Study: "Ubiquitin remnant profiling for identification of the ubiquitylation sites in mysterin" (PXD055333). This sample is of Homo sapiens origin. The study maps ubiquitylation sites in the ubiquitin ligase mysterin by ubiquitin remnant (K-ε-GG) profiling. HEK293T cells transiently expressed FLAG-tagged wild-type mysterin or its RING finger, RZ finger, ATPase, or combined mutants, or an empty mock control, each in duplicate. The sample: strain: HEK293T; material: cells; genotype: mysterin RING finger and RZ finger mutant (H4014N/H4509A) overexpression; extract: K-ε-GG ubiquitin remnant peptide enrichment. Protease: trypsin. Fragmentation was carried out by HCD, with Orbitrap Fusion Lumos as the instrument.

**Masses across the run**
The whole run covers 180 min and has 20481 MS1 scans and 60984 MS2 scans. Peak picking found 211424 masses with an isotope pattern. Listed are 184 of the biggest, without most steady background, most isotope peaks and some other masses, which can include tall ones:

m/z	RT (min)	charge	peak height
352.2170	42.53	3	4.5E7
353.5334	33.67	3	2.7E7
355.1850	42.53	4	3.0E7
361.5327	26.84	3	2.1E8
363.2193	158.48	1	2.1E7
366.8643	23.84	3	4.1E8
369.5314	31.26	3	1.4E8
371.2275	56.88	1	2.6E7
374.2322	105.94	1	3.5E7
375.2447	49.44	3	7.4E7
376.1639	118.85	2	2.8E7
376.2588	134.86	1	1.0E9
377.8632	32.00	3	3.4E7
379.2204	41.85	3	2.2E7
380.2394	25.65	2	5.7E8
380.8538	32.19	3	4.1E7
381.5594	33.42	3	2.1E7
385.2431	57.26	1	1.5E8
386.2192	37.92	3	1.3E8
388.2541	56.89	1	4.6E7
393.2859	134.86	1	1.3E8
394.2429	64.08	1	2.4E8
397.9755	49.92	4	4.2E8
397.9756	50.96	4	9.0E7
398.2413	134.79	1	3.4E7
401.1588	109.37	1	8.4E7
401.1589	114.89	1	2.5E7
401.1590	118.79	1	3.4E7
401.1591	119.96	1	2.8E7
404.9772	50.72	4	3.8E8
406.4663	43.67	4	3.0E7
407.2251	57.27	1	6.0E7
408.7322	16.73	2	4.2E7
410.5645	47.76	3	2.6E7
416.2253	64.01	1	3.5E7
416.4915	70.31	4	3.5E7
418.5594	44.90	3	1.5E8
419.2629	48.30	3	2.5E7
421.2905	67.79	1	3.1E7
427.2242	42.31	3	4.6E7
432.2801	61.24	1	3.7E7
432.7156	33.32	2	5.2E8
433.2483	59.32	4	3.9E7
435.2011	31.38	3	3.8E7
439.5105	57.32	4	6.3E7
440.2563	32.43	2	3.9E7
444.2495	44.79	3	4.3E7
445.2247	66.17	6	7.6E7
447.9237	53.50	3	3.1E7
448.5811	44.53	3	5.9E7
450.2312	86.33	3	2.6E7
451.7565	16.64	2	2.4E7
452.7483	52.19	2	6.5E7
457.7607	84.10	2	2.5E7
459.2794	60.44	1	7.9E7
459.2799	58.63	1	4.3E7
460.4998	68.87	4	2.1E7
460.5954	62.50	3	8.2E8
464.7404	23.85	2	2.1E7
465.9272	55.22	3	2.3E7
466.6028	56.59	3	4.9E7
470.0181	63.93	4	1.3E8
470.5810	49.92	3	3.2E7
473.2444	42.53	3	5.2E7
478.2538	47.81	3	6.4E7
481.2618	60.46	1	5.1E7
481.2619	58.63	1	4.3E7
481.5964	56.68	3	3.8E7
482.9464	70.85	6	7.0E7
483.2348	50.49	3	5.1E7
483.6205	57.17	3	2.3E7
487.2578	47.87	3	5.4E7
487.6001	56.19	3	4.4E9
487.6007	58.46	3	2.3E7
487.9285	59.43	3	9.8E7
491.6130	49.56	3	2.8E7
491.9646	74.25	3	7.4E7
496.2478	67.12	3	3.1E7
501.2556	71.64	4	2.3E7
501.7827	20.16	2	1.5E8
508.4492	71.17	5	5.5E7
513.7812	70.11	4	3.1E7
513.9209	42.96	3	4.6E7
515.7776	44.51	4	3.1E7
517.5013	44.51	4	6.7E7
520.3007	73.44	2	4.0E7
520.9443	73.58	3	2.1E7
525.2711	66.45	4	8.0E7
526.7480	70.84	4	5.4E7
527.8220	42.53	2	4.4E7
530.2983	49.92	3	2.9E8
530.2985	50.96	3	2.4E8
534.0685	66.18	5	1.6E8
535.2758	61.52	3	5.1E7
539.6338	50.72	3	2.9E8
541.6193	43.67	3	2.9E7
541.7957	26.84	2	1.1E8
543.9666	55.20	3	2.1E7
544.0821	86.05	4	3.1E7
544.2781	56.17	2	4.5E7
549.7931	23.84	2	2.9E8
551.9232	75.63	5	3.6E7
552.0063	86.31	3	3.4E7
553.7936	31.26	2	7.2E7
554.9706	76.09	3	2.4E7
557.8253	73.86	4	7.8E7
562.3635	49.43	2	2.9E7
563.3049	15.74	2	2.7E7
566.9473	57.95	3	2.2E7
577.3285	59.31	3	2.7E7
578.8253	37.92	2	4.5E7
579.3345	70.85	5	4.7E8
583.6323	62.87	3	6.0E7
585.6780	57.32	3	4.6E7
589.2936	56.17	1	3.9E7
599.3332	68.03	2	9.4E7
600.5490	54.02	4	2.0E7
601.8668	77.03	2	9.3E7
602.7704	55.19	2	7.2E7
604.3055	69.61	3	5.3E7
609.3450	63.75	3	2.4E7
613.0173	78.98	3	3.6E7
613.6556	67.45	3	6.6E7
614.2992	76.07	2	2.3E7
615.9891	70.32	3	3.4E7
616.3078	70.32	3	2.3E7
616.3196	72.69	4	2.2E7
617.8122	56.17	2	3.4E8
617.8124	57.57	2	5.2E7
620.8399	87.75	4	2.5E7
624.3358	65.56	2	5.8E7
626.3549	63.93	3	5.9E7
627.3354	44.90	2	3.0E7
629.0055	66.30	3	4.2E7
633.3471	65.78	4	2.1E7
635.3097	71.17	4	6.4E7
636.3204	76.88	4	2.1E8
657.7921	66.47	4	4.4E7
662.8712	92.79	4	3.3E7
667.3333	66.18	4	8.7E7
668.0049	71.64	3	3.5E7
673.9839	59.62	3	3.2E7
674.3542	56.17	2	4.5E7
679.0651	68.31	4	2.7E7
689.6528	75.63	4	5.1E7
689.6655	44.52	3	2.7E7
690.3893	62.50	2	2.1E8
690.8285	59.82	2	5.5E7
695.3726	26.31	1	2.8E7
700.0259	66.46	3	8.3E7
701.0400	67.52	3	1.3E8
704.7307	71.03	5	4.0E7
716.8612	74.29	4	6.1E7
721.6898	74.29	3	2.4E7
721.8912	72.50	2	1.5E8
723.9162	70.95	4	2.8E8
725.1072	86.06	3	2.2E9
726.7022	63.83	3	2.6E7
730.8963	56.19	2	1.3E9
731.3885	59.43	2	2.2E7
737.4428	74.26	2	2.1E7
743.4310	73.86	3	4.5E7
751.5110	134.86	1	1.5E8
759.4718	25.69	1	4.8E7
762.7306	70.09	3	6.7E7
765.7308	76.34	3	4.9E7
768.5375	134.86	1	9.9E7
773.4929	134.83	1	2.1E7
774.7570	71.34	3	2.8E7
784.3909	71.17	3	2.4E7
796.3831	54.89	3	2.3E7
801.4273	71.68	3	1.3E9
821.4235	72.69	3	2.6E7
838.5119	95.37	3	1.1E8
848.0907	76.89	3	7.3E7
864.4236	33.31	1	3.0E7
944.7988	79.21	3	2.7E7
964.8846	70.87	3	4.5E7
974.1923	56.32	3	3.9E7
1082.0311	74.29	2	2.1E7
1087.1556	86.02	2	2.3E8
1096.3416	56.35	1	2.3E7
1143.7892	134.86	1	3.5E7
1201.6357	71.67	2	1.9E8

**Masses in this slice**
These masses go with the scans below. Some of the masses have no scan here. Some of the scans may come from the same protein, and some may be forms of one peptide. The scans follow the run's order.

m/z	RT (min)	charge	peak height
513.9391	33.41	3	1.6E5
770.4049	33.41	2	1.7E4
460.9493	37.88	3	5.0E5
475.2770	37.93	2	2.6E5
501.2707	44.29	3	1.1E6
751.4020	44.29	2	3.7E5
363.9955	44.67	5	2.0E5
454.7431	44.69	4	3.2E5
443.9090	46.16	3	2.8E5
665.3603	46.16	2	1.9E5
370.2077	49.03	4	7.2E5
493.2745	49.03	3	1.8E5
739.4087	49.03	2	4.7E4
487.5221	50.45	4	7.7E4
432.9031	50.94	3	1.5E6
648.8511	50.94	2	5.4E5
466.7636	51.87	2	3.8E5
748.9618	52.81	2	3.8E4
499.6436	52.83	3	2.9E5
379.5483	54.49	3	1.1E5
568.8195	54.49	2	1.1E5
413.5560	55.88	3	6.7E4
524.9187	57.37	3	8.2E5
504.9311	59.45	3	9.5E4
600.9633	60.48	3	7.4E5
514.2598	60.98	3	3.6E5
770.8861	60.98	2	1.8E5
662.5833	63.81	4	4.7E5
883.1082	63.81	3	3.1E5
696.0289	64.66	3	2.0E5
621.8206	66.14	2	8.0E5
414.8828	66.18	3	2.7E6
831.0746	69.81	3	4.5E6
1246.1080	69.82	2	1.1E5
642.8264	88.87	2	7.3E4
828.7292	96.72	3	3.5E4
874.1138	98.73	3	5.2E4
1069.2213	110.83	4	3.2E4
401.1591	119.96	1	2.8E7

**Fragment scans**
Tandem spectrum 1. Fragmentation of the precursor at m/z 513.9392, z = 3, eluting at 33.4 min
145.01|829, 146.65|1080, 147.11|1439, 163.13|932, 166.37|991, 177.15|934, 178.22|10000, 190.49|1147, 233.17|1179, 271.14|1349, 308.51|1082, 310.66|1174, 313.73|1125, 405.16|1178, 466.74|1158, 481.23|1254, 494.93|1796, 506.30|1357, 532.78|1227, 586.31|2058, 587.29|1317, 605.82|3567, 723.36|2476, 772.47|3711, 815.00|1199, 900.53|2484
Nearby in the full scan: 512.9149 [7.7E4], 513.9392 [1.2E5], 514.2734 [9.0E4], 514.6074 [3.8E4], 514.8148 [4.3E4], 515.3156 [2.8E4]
Suggested sequence: SK[GG]FLQVHASSGHK, probability 90%
From: Protein pelota homolog (PELO, Q9BRX2)
Marked peaks:
y1	147.11
y9-H2O++	466.74
y6	586.31
y11++	605.82
y7	723.36

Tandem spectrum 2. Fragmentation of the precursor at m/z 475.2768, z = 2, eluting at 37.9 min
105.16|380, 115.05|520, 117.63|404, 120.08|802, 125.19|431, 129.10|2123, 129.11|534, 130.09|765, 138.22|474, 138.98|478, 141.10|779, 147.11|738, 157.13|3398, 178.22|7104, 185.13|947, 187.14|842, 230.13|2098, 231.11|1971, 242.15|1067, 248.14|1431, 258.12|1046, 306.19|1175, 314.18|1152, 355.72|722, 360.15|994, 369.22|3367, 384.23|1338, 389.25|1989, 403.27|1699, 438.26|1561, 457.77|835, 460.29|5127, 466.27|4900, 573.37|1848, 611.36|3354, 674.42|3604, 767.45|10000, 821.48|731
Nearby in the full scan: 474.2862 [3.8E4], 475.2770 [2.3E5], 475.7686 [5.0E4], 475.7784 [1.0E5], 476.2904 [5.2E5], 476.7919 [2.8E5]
Suggested sequence: QFTLAK[GG]K, probability 99%
From: Protein pelota homolog (PELO, Q9BRX2)
Marked peaks:
immonium F	120.08
y1-H2O	129.10
y1-NH3	130.09
y1	147.11
a2	248.14
b2-H2O	258.12
b3-NH3	360.15
y2	389.25
y3	460.29
precursor-H2O++	466.27
y4	573.37
y5	674.42
y6	821.48

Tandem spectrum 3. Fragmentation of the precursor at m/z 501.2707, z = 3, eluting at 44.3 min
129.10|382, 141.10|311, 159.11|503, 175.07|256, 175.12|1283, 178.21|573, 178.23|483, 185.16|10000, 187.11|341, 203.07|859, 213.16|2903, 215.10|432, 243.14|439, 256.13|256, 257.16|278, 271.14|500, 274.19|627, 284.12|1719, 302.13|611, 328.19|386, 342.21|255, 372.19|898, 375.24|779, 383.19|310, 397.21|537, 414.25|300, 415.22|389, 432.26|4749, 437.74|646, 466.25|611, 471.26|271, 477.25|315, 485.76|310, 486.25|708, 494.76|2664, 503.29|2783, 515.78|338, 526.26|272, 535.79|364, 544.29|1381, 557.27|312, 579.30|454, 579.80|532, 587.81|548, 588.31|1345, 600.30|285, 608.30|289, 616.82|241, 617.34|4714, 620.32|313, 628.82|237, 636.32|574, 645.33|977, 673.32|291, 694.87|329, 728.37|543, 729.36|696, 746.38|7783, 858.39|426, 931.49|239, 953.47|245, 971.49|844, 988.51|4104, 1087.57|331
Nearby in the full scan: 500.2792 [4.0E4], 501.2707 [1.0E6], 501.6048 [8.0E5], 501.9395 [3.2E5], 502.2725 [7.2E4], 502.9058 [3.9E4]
Suggested sequence: LVDSVK[GG]ENAGTVR, probability 99%
From: Protein pelota homolog (PELO, Q9BRX2)
Marked peaks:
int. SV-CO	159.11
int. DS-CO	175.07
y1	175.12
a2	185.16
int. SV	187.11
int. DS	203.07
b2	213.16
int. VD	215.10
y5-H2O++	243.14
y2-NH3	257.16
y2	274.19
int. VDS-H2O	284.12
int. VDS	302.13
b3	328.19
int. VK[GG]	342.21
int. K[GG]E	372.19
y3	375.24
b4-H2O	397.21
y4-H2O	414.25
y4	432.26
int. VK[GG]E	471.26
y8-H2O++	485.76
y8-NH3++	486.25
y8++	494.76
y5	503.29
y9++	544.29
int. K[GG]ENA	557.27
y10-NH3++	579.30
y10-NH3++ iso1	579.80
y10++	587.81
y6	617.34
y11-H2O++	636.32
y11++	645.33
y12++	694.87
y7-H2O	728.37
y7	746.38
y8-NH3	971.49
y8	988.51

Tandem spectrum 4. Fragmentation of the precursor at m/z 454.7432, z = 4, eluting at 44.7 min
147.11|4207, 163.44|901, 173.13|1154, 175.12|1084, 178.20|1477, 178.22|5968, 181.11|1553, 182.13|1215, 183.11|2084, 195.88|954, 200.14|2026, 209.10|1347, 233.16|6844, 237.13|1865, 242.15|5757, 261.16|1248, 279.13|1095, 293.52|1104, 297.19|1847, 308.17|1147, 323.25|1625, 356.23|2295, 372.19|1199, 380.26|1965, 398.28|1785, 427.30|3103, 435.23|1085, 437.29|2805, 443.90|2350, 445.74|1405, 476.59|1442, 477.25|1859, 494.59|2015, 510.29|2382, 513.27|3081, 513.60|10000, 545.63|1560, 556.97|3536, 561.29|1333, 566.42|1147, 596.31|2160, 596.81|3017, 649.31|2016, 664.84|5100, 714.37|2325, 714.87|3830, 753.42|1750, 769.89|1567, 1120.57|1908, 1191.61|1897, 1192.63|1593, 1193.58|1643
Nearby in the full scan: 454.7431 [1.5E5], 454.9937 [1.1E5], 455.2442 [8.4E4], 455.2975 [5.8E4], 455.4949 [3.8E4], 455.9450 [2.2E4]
Suggested sequence: FLQVHASSGHK[GG]YSLK, probability 99%
From: Protein pelota homolog (PELO, Q9BRX2)
Marked peaks:
y1	147.11
a2	233.16
b2	261.16
int. VHA	308.17
b3-NH3	372.19
y12+++	476.59
y4	510.29
y14+++	556.97
y10++	596.31
y10++ iso1	596.81
y11++	664.84
y12++	714.37
y12++ iso1	714.87
b13-H2O++	769.89
y9	1120.57
y10	1191.61

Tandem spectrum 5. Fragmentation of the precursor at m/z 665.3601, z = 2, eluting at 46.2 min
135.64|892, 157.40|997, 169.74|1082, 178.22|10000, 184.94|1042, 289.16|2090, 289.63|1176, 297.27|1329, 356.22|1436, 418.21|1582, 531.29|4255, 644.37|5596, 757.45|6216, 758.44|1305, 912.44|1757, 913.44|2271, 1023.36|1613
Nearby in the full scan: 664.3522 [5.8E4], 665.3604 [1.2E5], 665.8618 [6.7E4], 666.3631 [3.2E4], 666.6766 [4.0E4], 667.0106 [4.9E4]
Suggested sequence: TDNK[GG]LLLENR, probability 99%
From: Protein pelota homolog (PELO, Q9BRX2)
Marked peaks:
y2	289.16
y3	418.21
y4	531.29
y5	644.37
y6	757.45

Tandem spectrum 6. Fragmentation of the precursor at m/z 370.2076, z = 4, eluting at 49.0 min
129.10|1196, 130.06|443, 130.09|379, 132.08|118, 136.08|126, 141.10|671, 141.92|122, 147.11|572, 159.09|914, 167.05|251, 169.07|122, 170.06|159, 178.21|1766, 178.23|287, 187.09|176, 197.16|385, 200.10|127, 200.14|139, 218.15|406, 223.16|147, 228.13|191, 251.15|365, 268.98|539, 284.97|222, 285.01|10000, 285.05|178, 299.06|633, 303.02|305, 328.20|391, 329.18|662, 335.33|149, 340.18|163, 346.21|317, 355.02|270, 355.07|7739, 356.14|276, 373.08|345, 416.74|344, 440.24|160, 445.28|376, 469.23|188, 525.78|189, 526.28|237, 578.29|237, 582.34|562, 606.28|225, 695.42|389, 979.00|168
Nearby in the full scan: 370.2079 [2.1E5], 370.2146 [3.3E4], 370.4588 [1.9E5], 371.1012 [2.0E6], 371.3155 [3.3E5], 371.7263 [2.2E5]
Suggested sequence: KLWSMHLHVQAK, probability 99%
From: Protein virilizer homolog (VIRMA, Q69YN4)
Marked peaks:
y1-H2O	129.10
y1-NH3	130.09
y1	147.11
immonium W	159.09
y2-H2O	200.14
y2	218.15
y3-H2O	328.20
y3-NH3	329.18
y3	346.21
y7++	416.74
b7-NH3++	440.24
y4	445.28
y9++	525.78
y9++ iso1	526.28
y5	582.34
y6	695.42

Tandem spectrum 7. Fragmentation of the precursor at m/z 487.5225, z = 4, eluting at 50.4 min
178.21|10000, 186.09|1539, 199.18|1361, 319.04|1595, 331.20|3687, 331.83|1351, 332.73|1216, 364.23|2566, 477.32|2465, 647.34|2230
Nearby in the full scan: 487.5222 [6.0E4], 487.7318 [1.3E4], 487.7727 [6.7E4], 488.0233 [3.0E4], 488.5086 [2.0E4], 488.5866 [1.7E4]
Suggested sequence: ILHLLGQEGPK[GG]TTNPSK, probability 90%
From: Coatomer subunit gamma-1 (COPG1, Q9Y678)
Marked peaks:
int. GQ	186.09
a2	199.18
y3	331.20
b3	364.23
b4	477.32
y6	647.34

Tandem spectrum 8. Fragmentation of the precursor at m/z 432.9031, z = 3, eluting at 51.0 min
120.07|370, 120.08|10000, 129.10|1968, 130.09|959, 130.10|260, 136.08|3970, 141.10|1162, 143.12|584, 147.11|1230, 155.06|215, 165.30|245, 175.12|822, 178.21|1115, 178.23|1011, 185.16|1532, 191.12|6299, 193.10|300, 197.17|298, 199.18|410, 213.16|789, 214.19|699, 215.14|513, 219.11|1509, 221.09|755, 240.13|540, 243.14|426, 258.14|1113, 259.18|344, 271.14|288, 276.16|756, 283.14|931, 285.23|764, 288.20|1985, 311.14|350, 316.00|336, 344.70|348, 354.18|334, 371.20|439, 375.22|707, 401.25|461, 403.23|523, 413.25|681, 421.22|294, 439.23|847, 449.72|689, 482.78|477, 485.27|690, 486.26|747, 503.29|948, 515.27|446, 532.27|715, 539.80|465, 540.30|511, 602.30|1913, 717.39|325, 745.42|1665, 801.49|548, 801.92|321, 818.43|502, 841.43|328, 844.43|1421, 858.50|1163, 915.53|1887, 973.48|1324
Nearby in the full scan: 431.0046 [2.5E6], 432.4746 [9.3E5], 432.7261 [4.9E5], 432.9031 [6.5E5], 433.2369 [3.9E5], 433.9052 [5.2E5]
Suggested sequence: AFYGLK[GG]QVEK, probability 99%
From: Protein pelota homolog (PELO, Q9BRX2)
Marked peaks:
immonium F	120.08
y1-H2O	129.10
y1-NH3	130.09
immonium Y	136.08
y1	147.11
a2	191.12
int. YG-CO	193.10
b2	219.11
int. YG	221.09
y4-H2O++	243.14
y2-H2O	258.14
y2	276.16
int. FY-CO	283.14
int. FY	311.14
a3	354.18
y3	375.22
int. GLK[GG]	413.25
y4-H2O	485.27
y4-NH3	486.26
y4	503.29
y8++	539.80
y8++ iso1	540.30
y5	745.42
y6	858.50
y7	915.53

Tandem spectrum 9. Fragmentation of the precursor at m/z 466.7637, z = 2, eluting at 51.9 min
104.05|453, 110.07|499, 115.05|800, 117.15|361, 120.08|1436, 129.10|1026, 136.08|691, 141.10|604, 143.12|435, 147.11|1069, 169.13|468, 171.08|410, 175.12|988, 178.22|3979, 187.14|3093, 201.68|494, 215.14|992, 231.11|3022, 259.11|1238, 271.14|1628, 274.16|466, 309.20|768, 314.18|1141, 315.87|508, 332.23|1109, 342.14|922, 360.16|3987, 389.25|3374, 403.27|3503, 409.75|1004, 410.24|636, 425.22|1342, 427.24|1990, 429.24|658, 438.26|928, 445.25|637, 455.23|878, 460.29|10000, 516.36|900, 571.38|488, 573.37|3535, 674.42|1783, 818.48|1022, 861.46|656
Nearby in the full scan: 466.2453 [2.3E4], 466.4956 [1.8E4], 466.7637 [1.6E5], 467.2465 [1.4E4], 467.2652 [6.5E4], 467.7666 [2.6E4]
Compared with scan 2, the neutral mass is about 17.03 Da lighter. The peaks in common include that scan's y1, y2, y3, y4 and y5.
Suggested sequence: [Gln->pyro-Glu]-QFTLAK[GG]K, probability 98%
From: Protein pelota homolog (PELO, Q9BRX2)
Marked peaks:
immonium F	120.08
y1-H2O	129.10
y1	147.11
int. TL-CO	187.14
int. TL	215.14
a2	231.11
b2	259.11
int. AK[GG]	314.18
b3-H2O	342.14
b3	360.16
y2	389.25
b4-H2O	455.23
y3	460.29
y4	573.37
y5	674.42

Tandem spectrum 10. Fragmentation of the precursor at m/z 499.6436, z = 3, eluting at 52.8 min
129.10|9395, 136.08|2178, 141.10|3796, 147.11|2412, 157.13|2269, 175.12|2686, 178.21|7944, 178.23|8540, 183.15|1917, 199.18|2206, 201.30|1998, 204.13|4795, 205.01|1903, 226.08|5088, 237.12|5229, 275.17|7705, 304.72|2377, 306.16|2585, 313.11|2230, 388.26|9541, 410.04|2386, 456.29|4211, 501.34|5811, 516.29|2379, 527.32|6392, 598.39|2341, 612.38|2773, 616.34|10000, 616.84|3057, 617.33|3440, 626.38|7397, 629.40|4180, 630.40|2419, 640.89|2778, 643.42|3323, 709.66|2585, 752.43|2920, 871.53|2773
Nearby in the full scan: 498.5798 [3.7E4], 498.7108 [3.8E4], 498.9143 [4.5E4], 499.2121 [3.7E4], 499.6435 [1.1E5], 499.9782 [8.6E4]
Suggested sequence: KVEVAVK[GG]QIIAGK, probability 99%
From: Acetoacetyl-CoA synthetase (AACS, Q86V21)
Marked peaks:
y1-H2O	129.10
y1	147.11
y2	204.13
y3	275.17
y4	388.26
b4	456.29
y5	501.34
b5	527.32
a6	598.39
y6-NH3	612.38
b6	626.38
y6	629.40
y7	871.53

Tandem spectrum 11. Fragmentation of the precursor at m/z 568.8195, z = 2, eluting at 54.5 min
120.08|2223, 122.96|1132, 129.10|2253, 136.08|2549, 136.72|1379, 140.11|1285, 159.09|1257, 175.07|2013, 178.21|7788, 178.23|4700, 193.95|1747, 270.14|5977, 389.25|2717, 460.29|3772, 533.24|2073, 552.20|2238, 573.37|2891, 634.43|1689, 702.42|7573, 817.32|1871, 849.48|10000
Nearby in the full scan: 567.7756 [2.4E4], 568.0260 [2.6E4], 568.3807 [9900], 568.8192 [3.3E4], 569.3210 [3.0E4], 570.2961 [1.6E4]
Suggested sequence: SSLFELAK[GG]K, probability 98%
From: Sodium-coupled neutral amino acid symporter 1 (SLC38A1, Q9H2H9)
Marked peaks:
immonium F	120.08
y1-H2O	129.10
b2	175.07
b3-H2O	270.14
y2	389.25
y3	460.29
y4	573.37
y5	702.42
y6	849.48

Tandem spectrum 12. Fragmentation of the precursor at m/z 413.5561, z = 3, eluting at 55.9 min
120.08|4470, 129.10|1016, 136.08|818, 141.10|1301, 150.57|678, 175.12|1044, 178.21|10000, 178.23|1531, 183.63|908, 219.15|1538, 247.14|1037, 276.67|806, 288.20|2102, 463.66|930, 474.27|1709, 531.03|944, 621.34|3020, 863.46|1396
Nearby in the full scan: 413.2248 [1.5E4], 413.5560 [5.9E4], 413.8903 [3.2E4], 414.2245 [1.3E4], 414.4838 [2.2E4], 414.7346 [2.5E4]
Suggested sequence: VFEK[GG]FGEIR, probability 99%
From: A-kinase anchor protein 17A (AKAP17A, Q02040)
Marked peaks:
immonium F	120.08
y1	175.12
a2	219.15
b2	247.14
y2	288.20
y4	474.27
y5	621.34
y6	863.46

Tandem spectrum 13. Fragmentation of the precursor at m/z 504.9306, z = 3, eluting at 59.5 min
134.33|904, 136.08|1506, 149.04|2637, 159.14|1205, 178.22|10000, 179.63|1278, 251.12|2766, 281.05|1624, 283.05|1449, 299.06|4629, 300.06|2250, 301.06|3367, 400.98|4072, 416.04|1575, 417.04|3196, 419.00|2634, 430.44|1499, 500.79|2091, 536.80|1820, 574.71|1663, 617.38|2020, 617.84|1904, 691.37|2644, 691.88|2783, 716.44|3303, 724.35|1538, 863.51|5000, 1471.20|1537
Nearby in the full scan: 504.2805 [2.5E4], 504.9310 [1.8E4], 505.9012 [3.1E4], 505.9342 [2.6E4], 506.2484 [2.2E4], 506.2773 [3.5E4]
Suggested sequence: MFYAHFVLSK[GG]R, probability 99%
From: Double-strand-break repair protein rad21 homolog (RAD21, O60216)
Marked peaks:
immonium Y	136.08
a2	251.12
y7++	500.79
y4	617.38
y9++	617.84
y10++	691.37
y10++ iso1	691.88
y5	716.44
y6	863.51

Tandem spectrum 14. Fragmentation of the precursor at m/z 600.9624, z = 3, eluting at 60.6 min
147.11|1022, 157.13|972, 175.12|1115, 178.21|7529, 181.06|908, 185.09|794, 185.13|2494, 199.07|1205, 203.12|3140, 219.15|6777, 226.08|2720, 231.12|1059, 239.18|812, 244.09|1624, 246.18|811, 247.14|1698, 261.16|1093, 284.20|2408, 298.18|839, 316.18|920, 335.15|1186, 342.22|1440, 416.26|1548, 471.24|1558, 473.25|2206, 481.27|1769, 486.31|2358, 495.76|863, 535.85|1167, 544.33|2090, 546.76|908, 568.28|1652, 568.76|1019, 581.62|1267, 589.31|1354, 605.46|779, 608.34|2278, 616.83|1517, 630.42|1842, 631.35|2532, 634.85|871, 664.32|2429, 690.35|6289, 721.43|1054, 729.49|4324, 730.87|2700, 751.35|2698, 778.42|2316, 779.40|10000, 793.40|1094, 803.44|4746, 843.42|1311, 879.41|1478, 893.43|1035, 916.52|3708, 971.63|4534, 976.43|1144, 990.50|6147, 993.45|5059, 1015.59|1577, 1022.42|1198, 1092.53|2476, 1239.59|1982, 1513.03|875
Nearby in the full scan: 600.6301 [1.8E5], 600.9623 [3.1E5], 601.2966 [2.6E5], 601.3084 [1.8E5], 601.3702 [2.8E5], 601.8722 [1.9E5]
Suggested sequence: ENPPMK[GG]PDFSQLQR, probability 99%
From: Histone chaperone ASF1B (ASF1B, Q9NVP2)
Marked peaks:
y1	175.12
b2-H2O	226.08
b2	244.09
y5++	316.18
y3	416.26
int. PMK[GG]	471.24
y8++	495.76
y4	544.33
y9++	616.83
y5	631.35
y11++	730.87
y6	778.42
y12++	779.40
y8	990.50

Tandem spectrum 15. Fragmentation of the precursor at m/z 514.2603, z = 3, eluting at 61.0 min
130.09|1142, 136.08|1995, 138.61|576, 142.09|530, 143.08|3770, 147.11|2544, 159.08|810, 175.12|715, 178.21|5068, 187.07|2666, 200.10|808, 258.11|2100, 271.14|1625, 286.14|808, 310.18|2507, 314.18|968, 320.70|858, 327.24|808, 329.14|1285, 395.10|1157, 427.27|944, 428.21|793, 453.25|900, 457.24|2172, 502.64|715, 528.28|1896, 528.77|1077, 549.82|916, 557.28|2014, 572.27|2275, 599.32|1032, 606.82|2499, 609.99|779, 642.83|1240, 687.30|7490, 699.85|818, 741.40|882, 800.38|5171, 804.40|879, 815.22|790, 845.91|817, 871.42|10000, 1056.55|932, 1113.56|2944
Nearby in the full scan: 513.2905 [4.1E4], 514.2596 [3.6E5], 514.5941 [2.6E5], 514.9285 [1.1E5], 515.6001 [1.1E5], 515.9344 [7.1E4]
Suggested sequence: AAGEVK[GG]ALDDFYK, probability 99%
From: Protein pelota homolog (PELO, Q9BRX2)
Marked peaks:
y1-NH3	130.09
immonium Y	136.08
b2	143.08
y1	147.11
int. GE-CO	159.08
int. GE	187.07
b3	200.10
int. AGE	258.11
int. GEV	286.14
y2	310.18
int. K[GG]A	314.18
b4	329.14
int. K[GG]AL	427.27
b5	428.21
y3	457.24
int. GEVK[GG]	528.28
y8++	557.28
y4	572.27
y9++	606.82
y5	687.30
y11++	699.85
b7	741.40
y6	800.38
y7	871.42
y8	1113.56

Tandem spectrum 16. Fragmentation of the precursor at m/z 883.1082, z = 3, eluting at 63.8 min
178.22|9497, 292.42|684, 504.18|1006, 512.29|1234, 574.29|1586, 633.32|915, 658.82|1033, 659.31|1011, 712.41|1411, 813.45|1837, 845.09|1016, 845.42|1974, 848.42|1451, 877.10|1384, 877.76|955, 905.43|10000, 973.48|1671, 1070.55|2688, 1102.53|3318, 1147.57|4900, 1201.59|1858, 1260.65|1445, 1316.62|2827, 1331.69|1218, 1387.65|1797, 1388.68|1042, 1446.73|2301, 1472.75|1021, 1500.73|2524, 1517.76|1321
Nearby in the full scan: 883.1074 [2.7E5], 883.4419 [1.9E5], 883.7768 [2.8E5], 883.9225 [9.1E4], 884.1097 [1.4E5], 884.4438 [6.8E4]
Suggested sequence: RQVQSLTC[Carbamidomethyl]EVDALK[GG]GTNESLER, probability 99%
From: Vimentin (VIM, P08670)
Marked peaks:
b4	512.29
y9++	574.29
y5	633.32
b11++	658.82
b6	712.41
b7	813.45
y7	848.42
precursor-H2O+++	877.10
y8	905.43
b8	973.48
b9	1102.53
y9	1147.57
b10	1201.59
y10	1260.65
b11	1316.62
y11	1331.69
b12	1387.65
y12	1446.73
a13	1472.75
b13	1500.73

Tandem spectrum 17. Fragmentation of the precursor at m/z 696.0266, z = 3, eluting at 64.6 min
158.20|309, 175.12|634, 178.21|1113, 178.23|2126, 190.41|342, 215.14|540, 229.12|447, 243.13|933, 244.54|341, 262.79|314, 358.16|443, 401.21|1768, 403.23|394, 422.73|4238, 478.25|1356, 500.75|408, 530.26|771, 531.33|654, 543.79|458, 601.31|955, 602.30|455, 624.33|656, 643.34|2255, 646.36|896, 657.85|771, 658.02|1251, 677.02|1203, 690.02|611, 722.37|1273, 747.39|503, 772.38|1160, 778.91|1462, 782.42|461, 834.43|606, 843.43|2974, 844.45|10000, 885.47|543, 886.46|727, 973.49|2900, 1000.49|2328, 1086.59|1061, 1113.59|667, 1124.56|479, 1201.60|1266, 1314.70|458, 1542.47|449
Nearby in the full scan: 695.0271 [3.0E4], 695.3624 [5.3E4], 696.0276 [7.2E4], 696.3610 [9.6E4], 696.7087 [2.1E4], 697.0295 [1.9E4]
Suggested sequence: no reliable match

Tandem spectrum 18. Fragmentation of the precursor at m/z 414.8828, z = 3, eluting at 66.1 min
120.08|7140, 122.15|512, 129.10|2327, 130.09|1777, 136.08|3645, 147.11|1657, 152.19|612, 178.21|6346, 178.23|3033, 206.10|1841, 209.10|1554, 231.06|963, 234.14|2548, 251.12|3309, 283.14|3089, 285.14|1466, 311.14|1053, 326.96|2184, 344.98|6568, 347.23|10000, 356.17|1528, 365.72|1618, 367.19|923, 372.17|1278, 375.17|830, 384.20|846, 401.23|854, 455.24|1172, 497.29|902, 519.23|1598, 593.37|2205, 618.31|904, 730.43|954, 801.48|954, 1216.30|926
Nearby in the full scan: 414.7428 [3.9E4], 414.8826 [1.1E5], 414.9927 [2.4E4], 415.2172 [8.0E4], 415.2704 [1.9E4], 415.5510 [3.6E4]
Against scan 13, the neutral mass is about 270.14 Da lighter. Moved by the same mass, divided by the ion's charge: scan 13's y4 to 347.23 (y3 here), y6 to 593.37 (y5 here), y7++ to 365.72 (y6++ here).
Suggested sequence: MFYAHFVLSK, probability 99%
From: Double-strand-break repair protein rad21 homolog (RAD21, O60216)
Marked peaks:
immonium F	120.08
y1-H2O	129.10
y1-NH3	130.09
immonium Y	136.08
y1	147.11
int. AH	209.10
y2	234.14
a2	251.12
int. FY-CO	283.14
int. HF	285.14
int. FY	311.14
y3	347.23
int. AHF	356.17
y6++	365.72
int. YAH	372.17
int. HFV	384.20
y7++	401.23
int. AHFV	455.24
int. HFVL	497.29
int. FYAH	519.23
y5	593.37
y6	730.43

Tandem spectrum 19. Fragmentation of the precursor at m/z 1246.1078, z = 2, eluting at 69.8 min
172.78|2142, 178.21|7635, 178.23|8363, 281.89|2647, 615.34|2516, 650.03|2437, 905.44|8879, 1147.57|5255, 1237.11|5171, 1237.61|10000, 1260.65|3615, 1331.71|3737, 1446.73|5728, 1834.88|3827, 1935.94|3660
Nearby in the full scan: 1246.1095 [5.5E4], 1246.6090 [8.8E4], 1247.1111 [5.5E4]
Relative to scan 16, this peptide measures about 156.10 Da lighter. The peaks in common include that scan's y8, y9, y10, y11 and y12.
Suggested sequence: QVQSLTC[Carbamidomethyl]EVDALK[GG]GTNESLER, probability 90%
From: Vimentin (VIM, P08670)
Marked peaks:
y8	905.44
y9	1147.57
precursor-H2O++	1237.11
precursor-NH3++	1237.61
y10	1260.65
y11	1331.71
y12	1446.73
y15	1834.88
y16	1935.94

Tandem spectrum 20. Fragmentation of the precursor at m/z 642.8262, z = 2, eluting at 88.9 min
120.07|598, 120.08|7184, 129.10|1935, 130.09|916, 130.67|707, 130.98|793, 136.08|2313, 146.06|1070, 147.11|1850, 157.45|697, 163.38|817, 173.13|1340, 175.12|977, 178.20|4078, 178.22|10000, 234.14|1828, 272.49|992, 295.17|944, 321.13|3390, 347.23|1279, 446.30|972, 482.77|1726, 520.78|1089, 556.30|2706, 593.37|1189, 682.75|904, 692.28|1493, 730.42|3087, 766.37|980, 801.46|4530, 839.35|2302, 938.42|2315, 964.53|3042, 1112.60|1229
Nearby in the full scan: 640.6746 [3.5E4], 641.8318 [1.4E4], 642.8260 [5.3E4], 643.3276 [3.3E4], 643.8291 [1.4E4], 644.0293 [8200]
Against scan 18, this peptide measures about 42.01 Da heavier. Shared peaks include scan 18's y1, y2, y3, y5 and y6.
Suggested sequence: [Acetyl]-MFYAHFVLSK, probability 99%
From: Double-strand-break repair protein rad21 homolog (RAD21, O60216)
Marked peaks:
immonium F	120.08
y1-H2O	129.10
y1-NH3	130.09
immonium Y	136.08
a1	146.06
y1	147.11
y2	234.14
b2	321.13
y3	347.23
y4	446.30
y8++	482.77
y9++	556.30
y5	593.37
b5	692.28
y6	730.42
y7	801.46
b6	839.35
b7	938.42
y8	964.53

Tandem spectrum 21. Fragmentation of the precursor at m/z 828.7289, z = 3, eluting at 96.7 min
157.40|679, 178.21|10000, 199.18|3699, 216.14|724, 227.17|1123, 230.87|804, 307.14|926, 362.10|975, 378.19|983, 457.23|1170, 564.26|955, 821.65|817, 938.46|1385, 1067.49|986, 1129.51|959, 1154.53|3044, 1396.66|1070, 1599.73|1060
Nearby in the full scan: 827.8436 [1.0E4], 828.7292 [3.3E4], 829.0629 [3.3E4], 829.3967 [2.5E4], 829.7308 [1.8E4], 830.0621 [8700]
Suggested sequence: LIDDMVAQAMK[GG]SEGGFIWAC[Carbamidomethyl]K, probability 90%
From: Isocitrate dehydrogenase [NADP] cytoplasmic (IDH1, O75874)
Marked peaks:
a2	199.18
b2	227.17
y2	307.14
int. DDM	362.10
y3	378.19
b4	457.23
y4	564.26
y8	938.46
y9	1067.49
y19++	1129.51
y10	1154.53
y11	1396.66

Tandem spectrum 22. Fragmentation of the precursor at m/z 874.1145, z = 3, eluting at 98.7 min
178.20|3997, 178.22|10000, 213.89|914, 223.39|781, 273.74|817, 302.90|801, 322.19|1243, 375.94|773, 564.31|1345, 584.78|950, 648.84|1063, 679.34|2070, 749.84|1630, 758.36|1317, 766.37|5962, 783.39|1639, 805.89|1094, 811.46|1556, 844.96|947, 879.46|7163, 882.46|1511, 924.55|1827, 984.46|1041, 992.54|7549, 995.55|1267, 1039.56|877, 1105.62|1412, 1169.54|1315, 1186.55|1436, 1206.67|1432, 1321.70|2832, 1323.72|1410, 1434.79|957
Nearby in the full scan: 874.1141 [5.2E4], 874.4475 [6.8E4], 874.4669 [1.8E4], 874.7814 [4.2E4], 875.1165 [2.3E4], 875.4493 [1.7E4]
Suggested sequence: QVEK[GG]ANEAMAIDTLLISDELFR, probability 99%
From: Protein pelota homolog (PELO, Q9BRX2)
Marked peaks:
y2	322.19
y4	564.31
y5	679.34
b13-NH3++	749.84
b13++	758.36
y6	766.37
b14-H2O++	805.89
y7	879.46
y8	992.54
y9	1105.62
b10-NH3	1169.54
b10	1186.55
y10	1206.67
y11	1321.70
y12	1434.79

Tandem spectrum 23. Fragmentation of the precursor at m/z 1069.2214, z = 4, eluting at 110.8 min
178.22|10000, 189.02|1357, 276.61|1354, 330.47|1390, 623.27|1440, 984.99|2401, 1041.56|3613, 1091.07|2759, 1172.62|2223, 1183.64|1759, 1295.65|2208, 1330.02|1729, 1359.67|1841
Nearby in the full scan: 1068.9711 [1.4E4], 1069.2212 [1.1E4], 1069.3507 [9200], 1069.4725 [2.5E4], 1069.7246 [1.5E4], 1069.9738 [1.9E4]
Suggested sequence: DC[Carbamidomethyl]DPTTGETDDEGYEDEYVLEDLEVTVADHIQK[GG]VMK selected as M+1, probability 55%; or DC[Carbamidomethyl]DPTTGETDDEGYEDEYVLEDLEVTVADHIQKVMK[GG] selected as M+1, probability 5%
From: Coatomer subunit gamma-1 (COPG1, Q9Y678), if the peptide is right
Marked peaks for the leading candidate:
y17++	1041.56
y19++	1172.62
y9	1183.64

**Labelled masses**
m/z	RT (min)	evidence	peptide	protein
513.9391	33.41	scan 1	SK[GG]FLQVHASSGHK	PELO
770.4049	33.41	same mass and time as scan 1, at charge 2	SK[GG]FLQVHASSGHK	PELO
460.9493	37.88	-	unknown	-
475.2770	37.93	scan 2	QFTLAK[GG]K	PELO
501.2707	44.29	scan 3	LVDSVK[GG]ENAGTVR	PELO
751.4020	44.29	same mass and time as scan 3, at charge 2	LVDSVK[GG]ENAGTVR	PELO
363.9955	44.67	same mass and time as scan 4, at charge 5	FLQVHASSGHK[GG]YSLK	PELO
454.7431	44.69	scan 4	FLQVHASSGHK[GG]YSLK	PELO
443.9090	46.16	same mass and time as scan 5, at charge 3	TDNK[GG]LLLENR	PELO
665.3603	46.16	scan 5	TDNK[GG]LLLENR	PELO
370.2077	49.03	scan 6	KLWSMHLHVQAK	VIRMA
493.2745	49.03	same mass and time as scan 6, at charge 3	KLWSMHLHVQAK	VIRMA
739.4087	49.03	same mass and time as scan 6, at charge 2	KLWSMHLHVQAK	VIRMA
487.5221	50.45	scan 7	ILHLLGQEGPK[GG]TTNPSK	COPG1
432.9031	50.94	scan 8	AFYGLK[GG]QVEK	PELO
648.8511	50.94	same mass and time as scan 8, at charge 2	AFYGLK[GG]QVEK	PELO
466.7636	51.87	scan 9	[Gln->pyro-Glu]-QFTLAK[GG]K	PELO
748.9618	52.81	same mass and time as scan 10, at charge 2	KVEVAVK[GG]QIIAGK	AACS
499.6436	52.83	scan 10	KVEVAVK[GG]QIIAGK	AACS
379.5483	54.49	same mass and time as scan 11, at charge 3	SSLFELAK[GG]K	SLC38A1
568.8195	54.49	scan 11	SSLFELAK[GG]K	SLC38A1
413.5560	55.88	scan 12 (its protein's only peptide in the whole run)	VFEK[GG]FGEIR	AKAP17A (rests on one peptide)
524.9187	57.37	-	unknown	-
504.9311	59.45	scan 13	MFYAHFVLSK[GG]R	RAD21
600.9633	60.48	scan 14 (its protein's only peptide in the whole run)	ENPPMK[GG]PDFSQLQR	ASF1B (rests on one peptide)
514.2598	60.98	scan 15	AAGEVK[GG]ALDDFYK	PELO
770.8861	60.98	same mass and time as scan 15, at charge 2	AAGEVK[GG]ALDDFYK	PELO
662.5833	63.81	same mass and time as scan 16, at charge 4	RQVQSLTC[Carbamidomethyl]EVDALK[GG]GTNESLER	VIM
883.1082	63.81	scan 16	RQVQSLTC[Carbamidomethyl]EVDALK[GG]GTNESLER	VIM
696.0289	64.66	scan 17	unknown	-
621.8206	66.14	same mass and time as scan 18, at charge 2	MFYAHFVLSK	RAD21
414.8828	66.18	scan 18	MFYAHFVLSK	RAD21
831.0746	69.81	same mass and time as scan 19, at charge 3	QVQSLTC[Carbamidomethyl]EVDALK[GG]GTNESLER	VIM
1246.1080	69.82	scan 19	QVQSLTC[Carbamidomethyl]EVDALK[GG]GTNESLER	VIM
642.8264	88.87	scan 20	[Acetyl]-MFYAHFVLSK	RAD21
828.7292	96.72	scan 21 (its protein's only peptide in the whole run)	LIDDMVAQAMK[GG]SEGGFIWAC[Carbamidomethyl]K	IDH1 (rests on one peptide)
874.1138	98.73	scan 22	QVEK[GG]ANEAMAIDTLLISDELFR	PELO
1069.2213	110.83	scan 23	DC[Carbamidomethyl]DPTTGETDDEGYEDEYVLEDLEVTVADHIQK[GG]VMK selected as M+1 (uncertain)	COPG1, if the peptide is right
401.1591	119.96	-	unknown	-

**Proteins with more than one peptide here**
- Scans 1, 2, 3, 4, 5, 8, 9, 15 and 22: 8 peptides of Protein pelota homolog (PELO, Q9BRX2). These scans cover residues 109-115, 228-254, 271-283, 292-319 and 332-344 of its 385 residues.
- Scans 13, 18 and 20: 2 peptides of Double-strand-break repair protein rad21 homolog (RAD21, O60216). These scans cover residues 1-11 of its 631 residues.
- Scans 16 and 19: 2 peptides of Vimentin (VIM, P08670). These scans cover residues 321-342 of its 466 residues.